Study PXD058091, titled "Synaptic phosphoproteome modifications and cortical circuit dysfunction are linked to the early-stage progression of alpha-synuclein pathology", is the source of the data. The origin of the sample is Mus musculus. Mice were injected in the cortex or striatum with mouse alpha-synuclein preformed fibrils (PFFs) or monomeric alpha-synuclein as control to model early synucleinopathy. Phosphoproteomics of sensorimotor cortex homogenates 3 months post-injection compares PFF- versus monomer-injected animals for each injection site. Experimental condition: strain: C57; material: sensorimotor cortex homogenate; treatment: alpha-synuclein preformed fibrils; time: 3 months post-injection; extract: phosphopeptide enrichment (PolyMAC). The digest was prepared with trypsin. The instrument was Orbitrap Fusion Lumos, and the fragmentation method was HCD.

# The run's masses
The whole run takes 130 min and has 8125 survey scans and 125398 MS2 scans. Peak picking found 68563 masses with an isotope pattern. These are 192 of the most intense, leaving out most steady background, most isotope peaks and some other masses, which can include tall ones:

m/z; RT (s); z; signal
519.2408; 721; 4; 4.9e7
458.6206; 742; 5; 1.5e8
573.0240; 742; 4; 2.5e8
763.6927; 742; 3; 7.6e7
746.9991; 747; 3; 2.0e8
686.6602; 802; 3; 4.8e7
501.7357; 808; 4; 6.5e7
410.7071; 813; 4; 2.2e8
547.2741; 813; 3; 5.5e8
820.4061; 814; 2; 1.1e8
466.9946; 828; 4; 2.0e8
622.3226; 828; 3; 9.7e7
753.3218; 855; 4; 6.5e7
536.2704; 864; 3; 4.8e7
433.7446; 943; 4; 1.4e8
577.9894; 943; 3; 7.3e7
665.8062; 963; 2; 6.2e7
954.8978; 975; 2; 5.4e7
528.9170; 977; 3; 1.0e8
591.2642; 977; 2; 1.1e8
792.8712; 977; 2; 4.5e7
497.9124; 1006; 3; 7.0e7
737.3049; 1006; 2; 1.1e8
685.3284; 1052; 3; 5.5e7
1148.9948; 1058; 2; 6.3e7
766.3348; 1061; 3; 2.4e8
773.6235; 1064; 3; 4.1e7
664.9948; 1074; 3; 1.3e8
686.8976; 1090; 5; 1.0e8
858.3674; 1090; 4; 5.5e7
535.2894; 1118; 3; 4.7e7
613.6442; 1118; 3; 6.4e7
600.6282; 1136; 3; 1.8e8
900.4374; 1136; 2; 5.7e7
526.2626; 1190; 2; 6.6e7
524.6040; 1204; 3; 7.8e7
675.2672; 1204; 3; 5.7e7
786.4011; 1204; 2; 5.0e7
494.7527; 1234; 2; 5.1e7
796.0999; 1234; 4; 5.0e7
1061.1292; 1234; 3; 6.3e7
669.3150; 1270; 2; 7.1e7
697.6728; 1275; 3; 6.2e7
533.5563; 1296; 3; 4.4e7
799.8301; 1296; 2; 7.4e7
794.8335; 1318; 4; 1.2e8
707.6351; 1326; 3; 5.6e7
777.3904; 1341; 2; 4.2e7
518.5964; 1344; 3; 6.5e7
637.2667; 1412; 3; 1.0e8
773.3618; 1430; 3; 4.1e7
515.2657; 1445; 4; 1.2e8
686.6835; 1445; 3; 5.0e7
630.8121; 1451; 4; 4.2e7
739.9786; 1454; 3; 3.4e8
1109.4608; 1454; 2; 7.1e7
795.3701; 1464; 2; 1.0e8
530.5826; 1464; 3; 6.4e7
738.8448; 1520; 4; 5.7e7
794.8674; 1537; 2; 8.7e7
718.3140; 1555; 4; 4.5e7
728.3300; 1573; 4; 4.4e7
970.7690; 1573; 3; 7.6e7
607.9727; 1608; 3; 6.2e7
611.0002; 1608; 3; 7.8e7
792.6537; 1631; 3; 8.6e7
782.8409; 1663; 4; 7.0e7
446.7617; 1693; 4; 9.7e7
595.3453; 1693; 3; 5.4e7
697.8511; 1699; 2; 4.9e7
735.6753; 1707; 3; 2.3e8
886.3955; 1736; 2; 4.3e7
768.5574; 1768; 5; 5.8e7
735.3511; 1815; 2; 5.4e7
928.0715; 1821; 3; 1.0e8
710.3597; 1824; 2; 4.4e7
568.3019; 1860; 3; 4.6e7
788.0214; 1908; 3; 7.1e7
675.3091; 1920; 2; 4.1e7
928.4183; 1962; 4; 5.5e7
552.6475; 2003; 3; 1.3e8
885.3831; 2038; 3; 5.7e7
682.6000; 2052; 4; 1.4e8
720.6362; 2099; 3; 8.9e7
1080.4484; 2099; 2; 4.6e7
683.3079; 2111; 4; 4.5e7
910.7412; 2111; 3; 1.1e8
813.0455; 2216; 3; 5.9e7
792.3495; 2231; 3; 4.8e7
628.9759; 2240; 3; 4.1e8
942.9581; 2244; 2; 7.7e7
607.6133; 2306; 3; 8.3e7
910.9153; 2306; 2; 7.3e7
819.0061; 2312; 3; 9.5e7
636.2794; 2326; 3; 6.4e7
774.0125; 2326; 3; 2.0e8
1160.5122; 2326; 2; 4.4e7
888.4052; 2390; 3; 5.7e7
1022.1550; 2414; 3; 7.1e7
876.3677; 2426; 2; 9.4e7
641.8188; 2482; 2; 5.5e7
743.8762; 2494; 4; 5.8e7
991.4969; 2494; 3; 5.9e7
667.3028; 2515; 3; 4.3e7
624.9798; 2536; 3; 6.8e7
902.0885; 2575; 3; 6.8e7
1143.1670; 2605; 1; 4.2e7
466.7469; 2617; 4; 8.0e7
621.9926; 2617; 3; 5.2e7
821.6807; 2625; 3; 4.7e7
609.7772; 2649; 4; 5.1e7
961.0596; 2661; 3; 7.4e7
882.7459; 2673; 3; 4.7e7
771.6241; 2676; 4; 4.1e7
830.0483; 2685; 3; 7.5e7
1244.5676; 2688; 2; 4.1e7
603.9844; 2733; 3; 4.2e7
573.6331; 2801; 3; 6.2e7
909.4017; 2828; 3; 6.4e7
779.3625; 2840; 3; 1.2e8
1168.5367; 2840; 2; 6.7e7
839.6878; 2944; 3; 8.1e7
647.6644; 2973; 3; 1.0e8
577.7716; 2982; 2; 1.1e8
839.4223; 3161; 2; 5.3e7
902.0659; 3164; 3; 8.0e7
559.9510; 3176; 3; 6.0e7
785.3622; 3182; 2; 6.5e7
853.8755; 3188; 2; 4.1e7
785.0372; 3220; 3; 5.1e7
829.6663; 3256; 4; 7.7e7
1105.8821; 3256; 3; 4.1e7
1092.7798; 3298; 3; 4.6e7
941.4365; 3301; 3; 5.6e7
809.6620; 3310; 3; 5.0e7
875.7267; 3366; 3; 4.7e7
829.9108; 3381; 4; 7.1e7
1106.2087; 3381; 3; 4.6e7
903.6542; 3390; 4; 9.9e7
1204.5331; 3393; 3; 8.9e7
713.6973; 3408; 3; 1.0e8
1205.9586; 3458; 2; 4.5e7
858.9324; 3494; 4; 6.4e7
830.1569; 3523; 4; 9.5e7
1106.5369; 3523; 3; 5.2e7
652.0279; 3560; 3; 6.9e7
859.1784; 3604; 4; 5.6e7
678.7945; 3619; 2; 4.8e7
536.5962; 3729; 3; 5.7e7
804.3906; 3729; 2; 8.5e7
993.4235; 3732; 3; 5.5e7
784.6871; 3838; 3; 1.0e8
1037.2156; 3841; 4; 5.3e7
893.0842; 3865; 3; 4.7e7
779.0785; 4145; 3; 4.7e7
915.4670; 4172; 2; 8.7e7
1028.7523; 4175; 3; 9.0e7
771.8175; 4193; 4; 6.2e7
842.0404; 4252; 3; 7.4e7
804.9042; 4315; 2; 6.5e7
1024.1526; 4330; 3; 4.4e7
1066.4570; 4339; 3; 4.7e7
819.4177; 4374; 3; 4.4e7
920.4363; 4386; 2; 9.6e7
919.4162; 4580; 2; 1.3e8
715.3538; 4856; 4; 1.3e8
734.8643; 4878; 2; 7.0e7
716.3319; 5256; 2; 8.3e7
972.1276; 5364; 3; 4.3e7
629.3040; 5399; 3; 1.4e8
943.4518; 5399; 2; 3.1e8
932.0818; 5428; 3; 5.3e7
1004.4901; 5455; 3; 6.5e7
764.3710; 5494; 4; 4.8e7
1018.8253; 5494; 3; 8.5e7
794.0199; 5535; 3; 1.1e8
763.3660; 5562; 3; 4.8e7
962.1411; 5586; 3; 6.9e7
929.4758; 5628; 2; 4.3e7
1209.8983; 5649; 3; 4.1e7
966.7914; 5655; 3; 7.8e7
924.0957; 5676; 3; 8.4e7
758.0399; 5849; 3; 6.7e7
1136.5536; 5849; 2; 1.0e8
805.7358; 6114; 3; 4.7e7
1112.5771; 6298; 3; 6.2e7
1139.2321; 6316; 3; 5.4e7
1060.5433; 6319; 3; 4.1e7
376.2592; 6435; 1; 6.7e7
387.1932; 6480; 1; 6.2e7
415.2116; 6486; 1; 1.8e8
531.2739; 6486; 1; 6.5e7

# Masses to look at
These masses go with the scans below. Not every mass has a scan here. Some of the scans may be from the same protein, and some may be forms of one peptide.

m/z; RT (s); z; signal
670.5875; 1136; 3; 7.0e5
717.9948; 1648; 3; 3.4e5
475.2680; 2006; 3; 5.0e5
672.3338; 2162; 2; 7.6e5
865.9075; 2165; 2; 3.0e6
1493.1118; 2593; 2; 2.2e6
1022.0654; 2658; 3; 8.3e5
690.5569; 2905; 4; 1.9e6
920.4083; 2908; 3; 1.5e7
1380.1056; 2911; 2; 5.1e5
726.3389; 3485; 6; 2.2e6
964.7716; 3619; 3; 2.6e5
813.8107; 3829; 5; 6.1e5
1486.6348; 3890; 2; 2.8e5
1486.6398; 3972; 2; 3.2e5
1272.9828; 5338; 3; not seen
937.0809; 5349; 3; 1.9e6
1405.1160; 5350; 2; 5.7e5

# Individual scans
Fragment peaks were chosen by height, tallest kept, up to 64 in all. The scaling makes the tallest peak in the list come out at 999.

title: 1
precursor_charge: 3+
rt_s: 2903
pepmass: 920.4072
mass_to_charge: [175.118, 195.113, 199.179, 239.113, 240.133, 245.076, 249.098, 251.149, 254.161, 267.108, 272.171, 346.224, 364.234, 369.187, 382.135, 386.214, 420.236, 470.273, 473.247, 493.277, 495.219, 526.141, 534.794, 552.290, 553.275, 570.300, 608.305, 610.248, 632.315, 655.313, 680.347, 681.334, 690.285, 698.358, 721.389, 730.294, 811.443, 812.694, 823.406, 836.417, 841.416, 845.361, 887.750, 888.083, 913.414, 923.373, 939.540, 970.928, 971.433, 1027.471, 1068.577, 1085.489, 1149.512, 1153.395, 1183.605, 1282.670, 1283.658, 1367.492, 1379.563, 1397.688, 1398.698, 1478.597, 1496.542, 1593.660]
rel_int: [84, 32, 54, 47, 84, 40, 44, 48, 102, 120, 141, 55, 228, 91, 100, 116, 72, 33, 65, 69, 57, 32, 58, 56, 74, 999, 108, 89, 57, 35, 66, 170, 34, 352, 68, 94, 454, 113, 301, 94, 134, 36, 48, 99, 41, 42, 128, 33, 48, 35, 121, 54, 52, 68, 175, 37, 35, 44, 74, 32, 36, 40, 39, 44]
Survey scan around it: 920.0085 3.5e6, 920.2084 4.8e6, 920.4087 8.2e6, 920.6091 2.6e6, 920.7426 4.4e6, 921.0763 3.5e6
Peptide: LLHEDLDES[+79.9663]DDDVDEKLQPSPNR
Match confidence: secure
Could also be: none
Ions assigned: y1 +R at 175.12, y3 +PN at 386.21, y4 +S at 473.25, y5 +P at 570.30, y6 +Q at 698.36, y7 +L at 811.44, y8 +K at 939.54, y8++ at 470.27, y9 +E at 1068.58, y9++ at 534.79, y10 +D at 1183.61, y11 +V at 1282.67, b3 +LLH at 364.23, b4 +E at 493.28, b5 +D at 608.31, b6 +L at 721.39, b7 +D at 836.42, y3-NH3 at 369.19, y5-H2O at 552.29, y5-NH3 at 553.28, y6-H2O at 680.35, y6-NH3 at 681.33, y16-H3PO4++ at 913.41, y17-H3PO4++ at 970.93, y18-H3PO4++ at 1027.47, b3-H2O at 346.22, b10-H3PO4 at 1149.51, b12-H3PO4 at 1379.56, b12-H3PO4++ at 690.29, b14-H3PO4 at 1593.66, a2 at 199.18, prec-H3PO4+++ at 887.75, internal-HE-CO at 239.11, internal-ED at 245.08, internal-HE-H2O at 249.10, internal-LH at 251.15, internal-HE at 267.11, internal-HED at 382.14, internal-LHED at 495.22, prec-H3PO4+++ M+1 at 888.08, y17-H3PO4++ M+1 at 971.43

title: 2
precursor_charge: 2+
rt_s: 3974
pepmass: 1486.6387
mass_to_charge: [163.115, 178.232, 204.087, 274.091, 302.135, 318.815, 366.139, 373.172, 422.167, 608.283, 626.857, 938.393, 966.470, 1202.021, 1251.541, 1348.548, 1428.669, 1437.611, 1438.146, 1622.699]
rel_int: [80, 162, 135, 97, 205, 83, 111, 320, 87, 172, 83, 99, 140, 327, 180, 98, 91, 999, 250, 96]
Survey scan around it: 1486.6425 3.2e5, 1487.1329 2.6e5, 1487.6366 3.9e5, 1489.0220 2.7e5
Peptide: SDVAVPLTLHGYS[+79.9663]DPGSEESGADC[+57.0215]SVSR
Match confidence: uncertain
Could also be: SDVAVPLT[+79.9663]LHGYSDPGSEESGADC[+57.0215]SVSR, outside chance
Ions assigned, taking the likeliest candidate: y5 at 608.28, y9 at 938.39, b3 +SDV at 302.14, b4 +A at 373.17, y23-H3PO4++ at 1202.02

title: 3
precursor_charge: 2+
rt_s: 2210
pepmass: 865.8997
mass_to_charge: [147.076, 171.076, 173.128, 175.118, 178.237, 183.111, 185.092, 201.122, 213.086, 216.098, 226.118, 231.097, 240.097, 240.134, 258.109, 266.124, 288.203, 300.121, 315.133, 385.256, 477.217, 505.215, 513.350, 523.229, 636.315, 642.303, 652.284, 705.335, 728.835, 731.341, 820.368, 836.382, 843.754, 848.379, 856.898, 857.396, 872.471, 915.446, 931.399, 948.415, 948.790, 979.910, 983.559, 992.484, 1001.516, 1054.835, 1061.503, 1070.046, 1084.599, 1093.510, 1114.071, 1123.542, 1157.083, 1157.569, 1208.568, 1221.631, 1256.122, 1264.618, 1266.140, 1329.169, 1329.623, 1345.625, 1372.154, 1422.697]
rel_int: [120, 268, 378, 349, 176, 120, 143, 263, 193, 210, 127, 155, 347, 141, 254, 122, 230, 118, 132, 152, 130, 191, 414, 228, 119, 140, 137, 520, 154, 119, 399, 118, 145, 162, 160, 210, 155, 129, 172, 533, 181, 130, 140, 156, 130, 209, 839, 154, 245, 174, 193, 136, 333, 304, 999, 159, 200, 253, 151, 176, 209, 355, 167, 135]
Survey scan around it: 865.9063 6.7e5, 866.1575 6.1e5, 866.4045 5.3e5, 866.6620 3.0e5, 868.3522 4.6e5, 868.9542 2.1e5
Peptide: EQQHFLQDC[+57.0215]QELR
Match confidence: secure
Could also be: none
Ions assigned: y1 +R at 175.12, y2 +L at 288.20, y5 +C[+57.0215]QE at 705.34, y6 +D at 820.37, y7 +Q at 948.42, y8 +L at 1061.50, y9 +F at 1208.57, y10 +H at 1345.63, b2 +EQ at 258.11, b4 +QH at 523.23, y7-NH3 at 931.40, y11-NH3++ at 728.84, b2-H2O at 240.10, b4-H2O at 505.22, b5-H2O at 652.28, prec-H2O++ at 856.90, prec-NH3++ at 857.40, internal-QH at 266.12

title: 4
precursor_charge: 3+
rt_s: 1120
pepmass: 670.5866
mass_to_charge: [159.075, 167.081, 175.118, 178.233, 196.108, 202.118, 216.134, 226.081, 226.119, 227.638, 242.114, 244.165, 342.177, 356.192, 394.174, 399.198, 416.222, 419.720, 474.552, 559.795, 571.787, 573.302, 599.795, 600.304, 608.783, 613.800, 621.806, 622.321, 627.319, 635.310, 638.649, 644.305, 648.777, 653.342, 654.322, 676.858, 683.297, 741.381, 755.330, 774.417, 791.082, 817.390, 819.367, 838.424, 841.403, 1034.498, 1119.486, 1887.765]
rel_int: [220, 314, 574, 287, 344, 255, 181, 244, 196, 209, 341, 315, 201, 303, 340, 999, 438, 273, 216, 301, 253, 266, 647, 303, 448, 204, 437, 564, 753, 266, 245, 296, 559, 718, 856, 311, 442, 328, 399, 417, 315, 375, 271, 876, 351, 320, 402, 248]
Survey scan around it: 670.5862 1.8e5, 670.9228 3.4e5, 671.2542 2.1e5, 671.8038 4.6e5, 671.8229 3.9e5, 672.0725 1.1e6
Peptide: GTEDGSGS[+79.9663]PHS[+79.9663]PPHLC[+57.0215]SK
Match confidence: probable
Could also be: none
Ions assigned: y3 +C[+57.0215]SK at 394.17, y6 +PHL at 741.38, y7 +P at 838.42, y7++ at 419.72, b2 +GT at 159.08, y2-H2O at 216.13, y12-H3PO4++ at 683.30, y14-H3PO4++ at 755.33

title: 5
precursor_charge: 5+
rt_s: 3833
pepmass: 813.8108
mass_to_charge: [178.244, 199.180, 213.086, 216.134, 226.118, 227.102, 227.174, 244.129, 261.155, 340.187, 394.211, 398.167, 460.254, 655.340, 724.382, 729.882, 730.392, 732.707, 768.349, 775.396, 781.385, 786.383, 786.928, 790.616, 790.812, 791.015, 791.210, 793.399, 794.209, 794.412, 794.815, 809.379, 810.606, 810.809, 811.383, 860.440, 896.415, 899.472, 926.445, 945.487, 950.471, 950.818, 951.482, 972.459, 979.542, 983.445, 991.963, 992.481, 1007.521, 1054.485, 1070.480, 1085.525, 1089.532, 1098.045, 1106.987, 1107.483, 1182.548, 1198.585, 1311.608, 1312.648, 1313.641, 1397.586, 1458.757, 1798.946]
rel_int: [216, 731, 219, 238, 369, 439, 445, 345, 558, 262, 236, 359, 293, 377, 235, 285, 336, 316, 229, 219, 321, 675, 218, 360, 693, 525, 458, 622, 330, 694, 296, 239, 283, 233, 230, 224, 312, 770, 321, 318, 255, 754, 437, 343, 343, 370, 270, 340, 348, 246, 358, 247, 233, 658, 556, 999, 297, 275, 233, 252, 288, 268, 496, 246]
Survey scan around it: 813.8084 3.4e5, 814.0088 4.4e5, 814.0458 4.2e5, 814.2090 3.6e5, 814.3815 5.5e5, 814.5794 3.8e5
Peptide: QGRPSPTSPVKPSS[+79.9663]PASKPDGQPELPLTDREMEILNK selected as M+1
Match confidence: outside chance
Could also be: QGRPSPTS[+79.9663]PVKPSSPASKPDGQPELPLTDREMEILNK selected as M+1, outside chance; QGRPSPTSPVKPS[+79.9663]SPASKPDGQPELPLTDREMEILNK selected as M+1, outside chance; QGRPS[+79.9663]PTSPVKPSSPASKPDGQPELPLTDREMEILNK selected as M+1, outside chance
Ions assigned, taking the likeliest candidate: y2 +NK at 261.16, y12 at 1458.76, y12++ at 729.88, y15++ +PEL at 899.47, y19++ at 1098.05, y36+++ at 1312.65, b7 at 724.38, b10 +SPV at 1007.52, b23++ at 1182.55, y2-NH3 at 244.13, y19-NH3++ at 1089.53, b8-H2O at 793.40, b18-H2O++ at 926.45, internal-PEL at 340.19, internal-PDGQ at 398.17

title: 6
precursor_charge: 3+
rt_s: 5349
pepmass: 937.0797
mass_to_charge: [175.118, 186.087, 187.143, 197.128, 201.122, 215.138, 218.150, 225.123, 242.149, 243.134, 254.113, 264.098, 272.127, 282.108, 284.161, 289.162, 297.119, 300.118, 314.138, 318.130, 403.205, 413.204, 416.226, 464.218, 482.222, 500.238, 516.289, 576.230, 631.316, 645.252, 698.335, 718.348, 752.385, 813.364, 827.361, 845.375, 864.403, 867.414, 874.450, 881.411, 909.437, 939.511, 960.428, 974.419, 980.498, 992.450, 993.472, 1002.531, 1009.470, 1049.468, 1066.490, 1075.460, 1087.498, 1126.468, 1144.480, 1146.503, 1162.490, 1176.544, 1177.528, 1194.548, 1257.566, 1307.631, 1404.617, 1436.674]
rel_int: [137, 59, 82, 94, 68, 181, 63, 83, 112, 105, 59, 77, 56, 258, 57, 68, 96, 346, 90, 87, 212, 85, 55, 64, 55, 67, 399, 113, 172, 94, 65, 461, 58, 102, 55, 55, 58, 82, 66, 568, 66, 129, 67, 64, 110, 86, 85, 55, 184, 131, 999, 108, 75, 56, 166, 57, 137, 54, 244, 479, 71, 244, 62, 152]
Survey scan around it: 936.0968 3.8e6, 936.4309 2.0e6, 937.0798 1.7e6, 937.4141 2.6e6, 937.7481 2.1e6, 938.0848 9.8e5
Peptide: [+42.0106]-SSTLS[+79.9663]PTDFDSLEIQGQYSDINNR
Match confidence: probable
Could also be: [+42.0106]-SSTLSPT[+79.9663]DFDSLEIQGQYSDINNR, outside chance
Ions assigned, taking the likeliest candidate: y1 +R at 175.12, y2 +N at 289.16, y3 +N at 403.21, y4 +I at 516.29, y5 +D at 631.32, y6 +S at 718.35, y7 +Y at 881.41, y8 +Q at 1009.47, y9 +G at 1066.49, y10 +Q at 1194.55, y11 +I at 1307.63, y12 +E at 1436.67, b3 +[+42.0106]-SST at 318.13, y8-NH3 at 992.45, y9-NH3 at 1049.47, y10-H2O at 1176.54, y10-NH3 at 1177.53, y15-H2O++ at 867.41, b3-H2O at 300.12, b4-H2O at 413.20, b5-H3PO4 at 500.24, b7-H3PO4 at 698.34, b8-H3PO4 at 813.36, b9-H3PO4 at 960.43, b10-H3PO4 at 1075.46, b11-H3PO4 at 1162.49, b13-H3PO4 at 1404.62, internal-QG at 186.09, internal-TL-CO at 187.14, internal-TL-H2O at 197.13, internal-SL at 201.12, internal-TL at 215.14, internal-LE-H2O at 225.12, internal-IQ at 242.15, internal-LE at 243.13, internal-PTDFD at 576.23

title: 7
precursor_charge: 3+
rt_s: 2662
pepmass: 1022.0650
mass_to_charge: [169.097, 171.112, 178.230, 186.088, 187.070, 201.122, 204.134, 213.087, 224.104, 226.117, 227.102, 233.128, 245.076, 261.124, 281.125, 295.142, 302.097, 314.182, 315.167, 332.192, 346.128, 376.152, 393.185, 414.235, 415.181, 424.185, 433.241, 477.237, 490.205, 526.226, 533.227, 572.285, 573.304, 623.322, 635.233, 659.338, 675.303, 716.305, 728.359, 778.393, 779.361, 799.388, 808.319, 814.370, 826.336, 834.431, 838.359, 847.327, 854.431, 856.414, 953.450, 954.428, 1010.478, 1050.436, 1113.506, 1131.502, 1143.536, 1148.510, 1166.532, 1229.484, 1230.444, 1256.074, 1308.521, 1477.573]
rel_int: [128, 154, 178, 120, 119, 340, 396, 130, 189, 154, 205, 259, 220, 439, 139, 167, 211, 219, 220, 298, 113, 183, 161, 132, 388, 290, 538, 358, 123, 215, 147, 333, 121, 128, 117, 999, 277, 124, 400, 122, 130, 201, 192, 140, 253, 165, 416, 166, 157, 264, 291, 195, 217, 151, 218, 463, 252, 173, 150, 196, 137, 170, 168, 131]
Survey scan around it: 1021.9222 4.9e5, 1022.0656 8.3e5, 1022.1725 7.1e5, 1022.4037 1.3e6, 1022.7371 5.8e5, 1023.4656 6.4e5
Peptide: LGEDPYYTENGGGQGYS[+79.9663]SGPGAS[+79.9663]PETQGK selected as M+1
Match confidence: outside chance
Could also be: LGEDPYYTENGGGQGYSS[+79.9663]GPGAS[+79.9663]PETQGK selected as M+1, outside chance; LGEDPYYTENGGGQGY[+79.9663]SSGPGAS[+79.9663]PETQGK selected as M+1, outside chance; LGEDPYYT[+79.9663]EN[+0.9840]GGGQGYSSGPGAS[+79.9663]PETQGK, outside chance
Ions assigned, taking the likeliest candidate: y2 +GK at 204.13, y3 +Q at 332.19, y4 +T at 433.24, y6 +PE at 659.34, y7 +S[+79.9663] at 826.34, y10++ +PGA at 526.23, b2 +LG at 171.11, b4 +ED at 415.18, b6 +PY at 675.30, b7 +Y at 838.36, y3-H2O at 314.18, y3-NH3 at 315.17, y7-H3PO4 at 728.36, y7-H2O at 808.32, y8-H3PO4 at 799.39, y9-H3PO4 at 856.41, y10-H3PO4++ at 477.24, y11-H3PO4 at 1010.48, b9-H2O at 1050.44, internal-GQ at 186.09, internal-GE at 187.07, internal-DP at 213.09, internal-PGA at 226.12, internal-PE at 227.10, internal-PY-CO at 233.13, internal-ED at 245.08, internal-PY at 261.12, internal-GED at 302.10, internal-DPY at 376.15, internal-PYY at 424.19

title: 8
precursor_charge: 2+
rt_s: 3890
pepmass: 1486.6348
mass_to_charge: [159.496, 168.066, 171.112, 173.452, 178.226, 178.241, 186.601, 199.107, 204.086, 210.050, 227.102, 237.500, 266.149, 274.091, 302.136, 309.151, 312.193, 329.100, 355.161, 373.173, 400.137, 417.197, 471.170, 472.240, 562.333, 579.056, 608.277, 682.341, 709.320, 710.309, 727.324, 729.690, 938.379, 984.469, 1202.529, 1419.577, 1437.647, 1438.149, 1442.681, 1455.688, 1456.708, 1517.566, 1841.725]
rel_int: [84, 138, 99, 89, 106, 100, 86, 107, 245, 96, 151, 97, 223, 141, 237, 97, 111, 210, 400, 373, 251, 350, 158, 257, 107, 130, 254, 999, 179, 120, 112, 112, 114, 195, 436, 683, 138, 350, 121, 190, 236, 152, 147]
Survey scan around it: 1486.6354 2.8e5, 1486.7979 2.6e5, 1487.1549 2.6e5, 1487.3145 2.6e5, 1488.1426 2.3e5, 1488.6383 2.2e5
Peptide: SDVAVPLTLHGYSDPGSEES[+79.9663]GADC[+57.0215]SVSR
Match confidence: uncertain
Could also be: SDVAVPLTLHGYSDPGS[+79.9663]EESGADC[+57.0215]SVSR, outside chance
Ions assigned, taking the likeliest candidate: y5 at 608.28, y14 at 1517.57, b3 +SDV at 302.14, b4 +A at 373.17, b5 +V at 472.24, y14-H3PO4 at 1419.58, y18-H3PO4 at 1841.73, b4-H2O at 355.16, prec-H3PO4++ at 1437.65, internal-PLT at 312.19, internal-PLTLH at 562.33, prec-H3PO4++ M+1 at 1438.15

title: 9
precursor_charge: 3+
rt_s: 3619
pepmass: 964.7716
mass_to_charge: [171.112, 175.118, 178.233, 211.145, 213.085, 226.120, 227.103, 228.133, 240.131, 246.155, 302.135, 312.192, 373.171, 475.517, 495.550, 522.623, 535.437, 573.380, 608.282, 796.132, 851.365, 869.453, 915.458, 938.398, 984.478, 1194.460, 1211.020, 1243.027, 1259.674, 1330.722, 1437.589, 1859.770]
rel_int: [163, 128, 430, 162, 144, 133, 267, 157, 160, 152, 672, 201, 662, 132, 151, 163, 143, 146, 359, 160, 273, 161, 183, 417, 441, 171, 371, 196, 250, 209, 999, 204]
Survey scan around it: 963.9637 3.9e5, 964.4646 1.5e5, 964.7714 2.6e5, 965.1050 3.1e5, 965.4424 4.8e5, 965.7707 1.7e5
Peptide: SDVAVPLTLHGYSDPGSEESGADC[+57.0215]SVSR
Match confidence: probable
Could also be: none
Ions assigned: y1 +R at 175.12, y5 at 608.28, y8 +GAD at 851.37, y9 +S at 938.40, y14 at 1437.59, b3 +SDV at 302.14, b4 +A at 373.17, internal-VA at 171.11, internal-PL at 211.15, internal-DP at 213.09, internal-PLT at 312.19

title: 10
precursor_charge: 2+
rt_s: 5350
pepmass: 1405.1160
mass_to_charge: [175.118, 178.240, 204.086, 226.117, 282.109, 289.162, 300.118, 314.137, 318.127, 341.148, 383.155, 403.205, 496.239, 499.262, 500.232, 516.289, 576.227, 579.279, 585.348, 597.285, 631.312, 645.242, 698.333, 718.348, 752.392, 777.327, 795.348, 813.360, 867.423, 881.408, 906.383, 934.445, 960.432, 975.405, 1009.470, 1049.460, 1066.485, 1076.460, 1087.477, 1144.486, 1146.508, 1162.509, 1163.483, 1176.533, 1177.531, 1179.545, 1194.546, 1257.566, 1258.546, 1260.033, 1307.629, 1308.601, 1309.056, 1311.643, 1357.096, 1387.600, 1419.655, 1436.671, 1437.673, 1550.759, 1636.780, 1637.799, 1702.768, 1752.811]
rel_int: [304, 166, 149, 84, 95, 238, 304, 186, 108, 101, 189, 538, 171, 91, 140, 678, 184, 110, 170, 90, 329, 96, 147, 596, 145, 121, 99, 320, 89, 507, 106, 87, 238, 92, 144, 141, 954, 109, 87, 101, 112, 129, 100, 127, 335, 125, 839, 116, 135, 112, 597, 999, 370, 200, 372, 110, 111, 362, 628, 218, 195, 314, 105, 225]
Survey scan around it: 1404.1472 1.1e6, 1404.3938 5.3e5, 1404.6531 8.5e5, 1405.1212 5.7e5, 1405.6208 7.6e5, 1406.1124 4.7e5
Same neutral mass as scan 6, at another charge and at about the same time. Recurring here: scan 6's y5, y6, y7, y8, y9, y10, y11 and y12.
Peptide: [+42.0106]-SSTLS[+79.9663]PTDFDSLEIQGQYSDINNR
Match confidence: probable
Could also be: none
Ions assigned: y1 +R at 175.12, y2 +N at 289.16, y3 +N at 403.21, y4 +I at 516.29, y5 +D at 631.31, y6 +S at 718.35, y7 +Y at 881.41, y8 +Q at 1009.47, y9 +G at 1066.49, y10 +Q at 1194.55, y11 +I at 1307.63, y12 +E at 1436.67, y14 +SL at 1636.78, b3 +[+42.0106]-SST at 318.13, y4-NH3 at 499.26, y9-NH3 at 1049.46, y10-H2O at 1176.53, y10-NH3 at 1177.53, y12-NH3 at 1419.66, b3-H2O at 300.12, b5-H3PO4 at 500.23, b6-H3PO4 at 597.29, b7-H3PO4 at 698.33, b8-H3PO4 at 813.36, b9-H3PO4 at 960.43, b16-H3PO4 at 1702.77, internal-PTDFD at 576.23, y12 M+1 at 1437.67

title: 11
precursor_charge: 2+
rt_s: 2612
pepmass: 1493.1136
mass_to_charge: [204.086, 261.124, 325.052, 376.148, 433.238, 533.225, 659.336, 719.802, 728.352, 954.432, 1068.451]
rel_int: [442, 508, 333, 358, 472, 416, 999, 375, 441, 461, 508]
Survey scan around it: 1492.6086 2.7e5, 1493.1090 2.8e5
Peptide: LGEDPYYTENGGGQGYSSGPGAS[+79.9663]PETQGK selected as M+2
Match confidence: uncertain
Could also be: none
Ions assigned: y4 at 433.24, y6 +PE at 659.34, b9 at 1068.45, y7-H3PO4 at 728.35, internal-PY at 261.12, internal-DPY at 376.15

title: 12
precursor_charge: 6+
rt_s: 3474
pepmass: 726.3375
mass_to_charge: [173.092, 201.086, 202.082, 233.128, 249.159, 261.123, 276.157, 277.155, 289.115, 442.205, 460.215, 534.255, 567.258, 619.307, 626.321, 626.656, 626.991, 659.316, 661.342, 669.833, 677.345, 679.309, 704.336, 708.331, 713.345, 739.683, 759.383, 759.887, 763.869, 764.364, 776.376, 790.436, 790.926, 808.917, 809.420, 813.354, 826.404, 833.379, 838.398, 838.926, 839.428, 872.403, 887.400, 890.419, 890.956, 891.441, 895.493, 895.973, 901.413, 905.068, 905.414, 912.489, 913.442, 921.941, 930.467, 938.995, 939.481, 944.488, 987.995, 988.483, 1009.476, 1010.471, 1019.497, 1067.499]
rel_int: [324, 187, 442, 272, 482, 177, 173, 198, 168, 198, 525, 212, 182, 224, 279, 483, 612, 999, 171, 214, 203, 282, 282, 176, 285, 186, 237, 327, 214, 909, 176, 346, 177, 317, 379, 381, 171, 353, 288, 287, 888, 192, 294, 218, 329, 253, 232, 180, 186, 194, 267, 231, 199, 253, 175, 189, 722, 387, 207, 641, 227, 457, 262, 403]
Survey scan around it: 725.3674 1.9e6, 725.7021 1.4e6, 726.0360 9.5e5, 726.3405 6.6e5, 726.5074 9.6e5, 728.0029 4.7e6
Peptide: unknown

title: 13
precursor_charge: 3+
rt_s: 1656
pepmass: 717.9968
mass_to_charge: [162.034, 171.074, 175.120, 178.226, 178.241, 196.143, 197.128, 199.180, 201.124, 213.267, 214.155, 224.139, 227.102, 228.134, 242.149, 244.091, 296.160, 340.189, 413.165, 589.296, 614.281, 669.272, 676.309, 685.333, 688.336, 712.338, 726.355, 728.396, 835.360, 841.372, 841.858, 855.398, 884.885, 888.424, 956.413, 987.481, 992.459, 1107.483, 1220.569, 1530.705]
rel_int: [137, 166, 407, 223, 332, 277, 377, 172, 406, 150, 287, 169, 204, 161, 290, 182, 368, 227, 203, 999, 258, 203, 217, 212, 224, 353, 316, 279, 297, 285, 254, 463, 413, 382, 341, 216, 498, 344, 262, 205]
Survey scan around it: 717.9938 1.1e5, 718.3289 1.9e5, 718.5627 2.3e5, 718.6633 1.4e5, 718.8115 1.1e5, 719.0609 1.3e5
Peptide: QLAASSQDMIDHEHPESTR
Match confidence: secure
Could also be: none
Ions assigned: y1 +R at 175.12, y5 at 589.30, y6 +H at 726.36, y7 +E at 855.40, y8 +H at 992.46, y9 +D at 1107.48, y10 +I at 1220.57, y11++ +M at 676.31, y14++ +SQD at 841.37, y15++ +S at 884.89, b2 +QL at 242.15, b2-H2O at 224.14, b3-NH3 at 296.16, a2 at 214.16, internal-PE at 227.10

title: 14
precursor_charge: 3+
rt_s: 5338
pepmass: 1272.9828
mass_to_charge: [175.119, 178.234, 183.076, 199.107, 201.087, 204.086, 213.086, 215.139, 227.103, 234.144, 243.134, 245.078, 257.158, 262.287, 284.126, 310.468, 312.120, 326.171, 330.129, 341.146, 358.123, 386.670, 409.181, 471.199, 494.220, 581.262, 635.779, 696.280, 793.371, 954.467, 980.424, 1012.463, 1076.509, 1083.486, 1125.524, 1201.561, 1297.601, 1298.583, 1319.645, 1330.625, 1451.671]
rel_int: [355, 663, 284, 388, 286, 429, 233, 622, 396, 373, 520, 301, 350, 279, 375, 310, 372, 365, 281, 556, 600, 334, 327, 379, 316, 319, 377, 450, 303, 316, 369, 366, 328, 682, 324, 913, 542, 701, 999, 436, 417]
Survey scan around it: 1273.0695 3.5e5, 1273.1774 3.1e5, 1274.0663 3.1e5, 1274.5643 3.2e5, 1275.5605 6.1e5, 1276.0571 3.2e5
Peptide: not identified

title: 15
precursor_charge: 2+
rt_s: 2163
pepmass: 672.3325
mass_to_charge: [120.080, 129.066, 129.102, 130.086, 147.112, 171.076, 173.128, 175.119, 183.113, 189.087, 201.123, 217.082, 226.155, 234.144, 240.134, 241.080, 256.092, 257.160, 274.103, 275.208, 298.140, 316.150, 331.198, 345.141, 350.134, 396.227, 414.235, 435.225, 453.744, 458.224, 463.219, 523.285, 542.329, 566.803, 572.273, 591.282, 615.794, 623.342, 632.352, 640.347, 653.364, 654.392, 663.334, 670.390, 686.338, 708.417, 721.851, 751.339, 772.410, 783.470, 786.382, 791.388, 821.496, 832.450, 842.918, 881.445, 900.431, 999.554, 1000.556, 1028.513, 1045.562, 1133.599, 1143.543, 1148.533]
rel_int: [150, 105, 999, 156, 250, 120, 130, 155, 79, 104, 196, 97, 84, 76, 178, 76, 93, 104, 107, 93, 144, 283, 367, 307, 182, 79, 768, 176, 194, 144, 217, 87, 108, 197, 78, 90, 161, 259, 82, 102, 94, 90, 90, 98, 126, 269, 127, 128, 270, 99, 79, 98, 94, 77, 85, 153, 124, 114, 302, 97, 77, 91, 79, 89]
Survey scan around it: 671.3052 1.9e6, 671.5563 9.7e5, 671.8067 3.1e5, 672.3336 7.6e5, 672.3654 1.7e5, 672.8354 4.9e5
Peptide: ISDFLQKT[+79.9663]PSK
Match confidence: secure
Could also be: none
Ions assigned: y1 +K at 147.11, y2 +S at 234.14, y3 +P at 331.20, y7 at 881.45, y8 +F at 1028.51, y9 +D at 1143.54, y9++ at 572.27, y10++ +S at 615.79, b2 +IS at 201.12, b3 +D at 316.15, b4 +F at 463.22, b7 +LQK at 832.45, y1-H2O at 129.10, y1-NH3 at 130.09, y4-H3PO4 at 414.24, y5-H3PO4 at 542.33, y6-H3PO4 at 670.39, y6-NH3 at 751.34, y7-H3PO4 at 783.47, y9-H3PO4 at 1045.56, y9-H3PO4++ at 523.29, y10-H3PO4++ at 566.80, b2-H2O at 183.11, b3-H2O at 298.14, a2 at 173.13, a4 at 435.23, prec-H3PO4++ at 623.34, prec-H2O++ at 663.33, internal-QK at 257.16, internal-SDF at 350.13, F immonium at 120.08

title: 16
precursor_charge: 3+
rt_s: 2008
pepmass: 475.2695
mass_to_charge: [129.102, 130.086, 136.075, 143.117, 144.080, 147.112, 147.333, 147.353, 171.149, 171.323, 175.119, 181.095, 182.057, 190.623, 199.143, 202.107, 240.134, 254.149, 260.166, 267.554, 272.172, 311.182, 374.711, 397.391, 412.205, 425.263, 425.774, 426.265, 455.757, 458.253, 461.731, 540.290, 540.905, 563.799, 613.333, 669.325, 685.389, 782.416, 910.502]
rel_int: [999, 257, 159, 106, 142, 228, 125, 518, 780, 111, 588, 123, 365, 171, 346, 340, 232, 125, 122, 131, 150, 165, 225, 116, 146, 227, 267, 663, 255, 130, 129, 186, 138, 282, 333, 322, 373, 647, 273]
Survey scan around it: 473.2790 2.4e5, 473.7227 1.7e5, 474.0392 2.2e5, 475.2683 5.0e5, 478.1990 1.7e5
Peptide: VVVSEKLEDLHR
Match confidence: secure
Could also be: none
Ions assigned: y1 +R at 175.12, y3 +LH at 425.26, y4 +D at 540.29, y5 +E at 669.33, y6 +L at 782.42, y7 +K at 910.50, y7++ at 455.76, y9++ +SE at 563.80, y10++ +V at 613.33, b2 +VV at 199.14, a2 at 171.15

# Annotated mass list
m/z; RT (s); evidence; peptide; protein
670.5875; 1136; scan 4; GTEDGSGS[+79.9663]PHS[+79.9663]PPHLC[+57.0215]SK; Wnk1
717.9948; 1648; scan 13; QLAASSQDMIDHEHPESTR; Sptbn2
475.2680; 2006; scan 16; VVVSEKLEDLHR; Sptbn2
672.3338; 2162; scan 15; ISDFLQKT[+79.9663]PSK; Tbc1d9b
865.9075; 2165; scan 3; EQQHFLQDC[+57.0215]QELR; Sptbn2
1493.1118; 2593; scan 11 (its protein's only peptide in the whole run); LGEDPYYTENGGGQGYSSGPGAS[+79.9663]PETQGK selected as M+2 (uncertain); Cd34, if the peptide is right (rests on one peptide)
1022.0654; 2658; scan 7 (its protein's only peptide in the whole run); LGEDPYYTENGGGQGYS[+79.9663]SGPGAS[+79.9663]PETQGK selected as M+1 (modification uncertain); Cd34 (rests on one peptide)
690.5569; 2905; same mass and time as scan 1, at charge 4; LLHEDLDES[+79.9663]DDDVDEKLQPSPNR; Asap2
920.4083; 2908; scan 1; LLHEDLDES[+79.9663]DDDVDEKLQPSPNR; Asap2
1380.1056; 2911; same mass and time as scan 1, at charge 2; LLHEDLDES[+79.9663]DDDVDEKLQPSPNR; Asap2
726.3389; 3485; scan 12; unassigned; -
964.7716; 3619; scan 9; SDVAVPLTLHGYSDPGSEESGADC[+57.0215]SVSR; Map6d1
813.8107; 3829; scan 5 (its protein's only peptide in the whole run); QGRPSPTSPVKPSS[+79.9663]PASKPDGQPELPLTDREMEILNK selected as M+1 (only a guess); Rapgef1, if the peptide is right (rests on one peptide)
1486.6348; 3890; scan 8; SDVAVPLTLHGYSDPGSEES[+79.9663]GADC[+57.0215]SVSR (only a guess); Map6d1, if the peptide is right
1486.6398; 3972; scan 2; SDVAVPLTLHGYS[+79.9663]DPGSEESGADC[+57.0215]SVSR (only a guess); Map6d1, if the peptide is right
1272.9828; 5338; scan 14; unassigned; -
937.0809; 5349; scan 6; [+42.0106]-SSTLS[+79.9663]PTDFDSLEIQGQYSDINNR (site uncertain); Sptbn2
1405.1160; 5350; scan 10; [+42.0106]-SSTLS[+79.9663]PTDFDSLEIQGQYSDINNR; Sptbn2

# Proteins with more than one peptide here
- Scans 3, 6, 10, 13 and 16: 4 peptides of Spectrin beta chain (Sptbn2, Q68FG2). These scans cover residues 2-25, 1279-1291, 1352-1363 and 1646-1664 of its 2388 residues.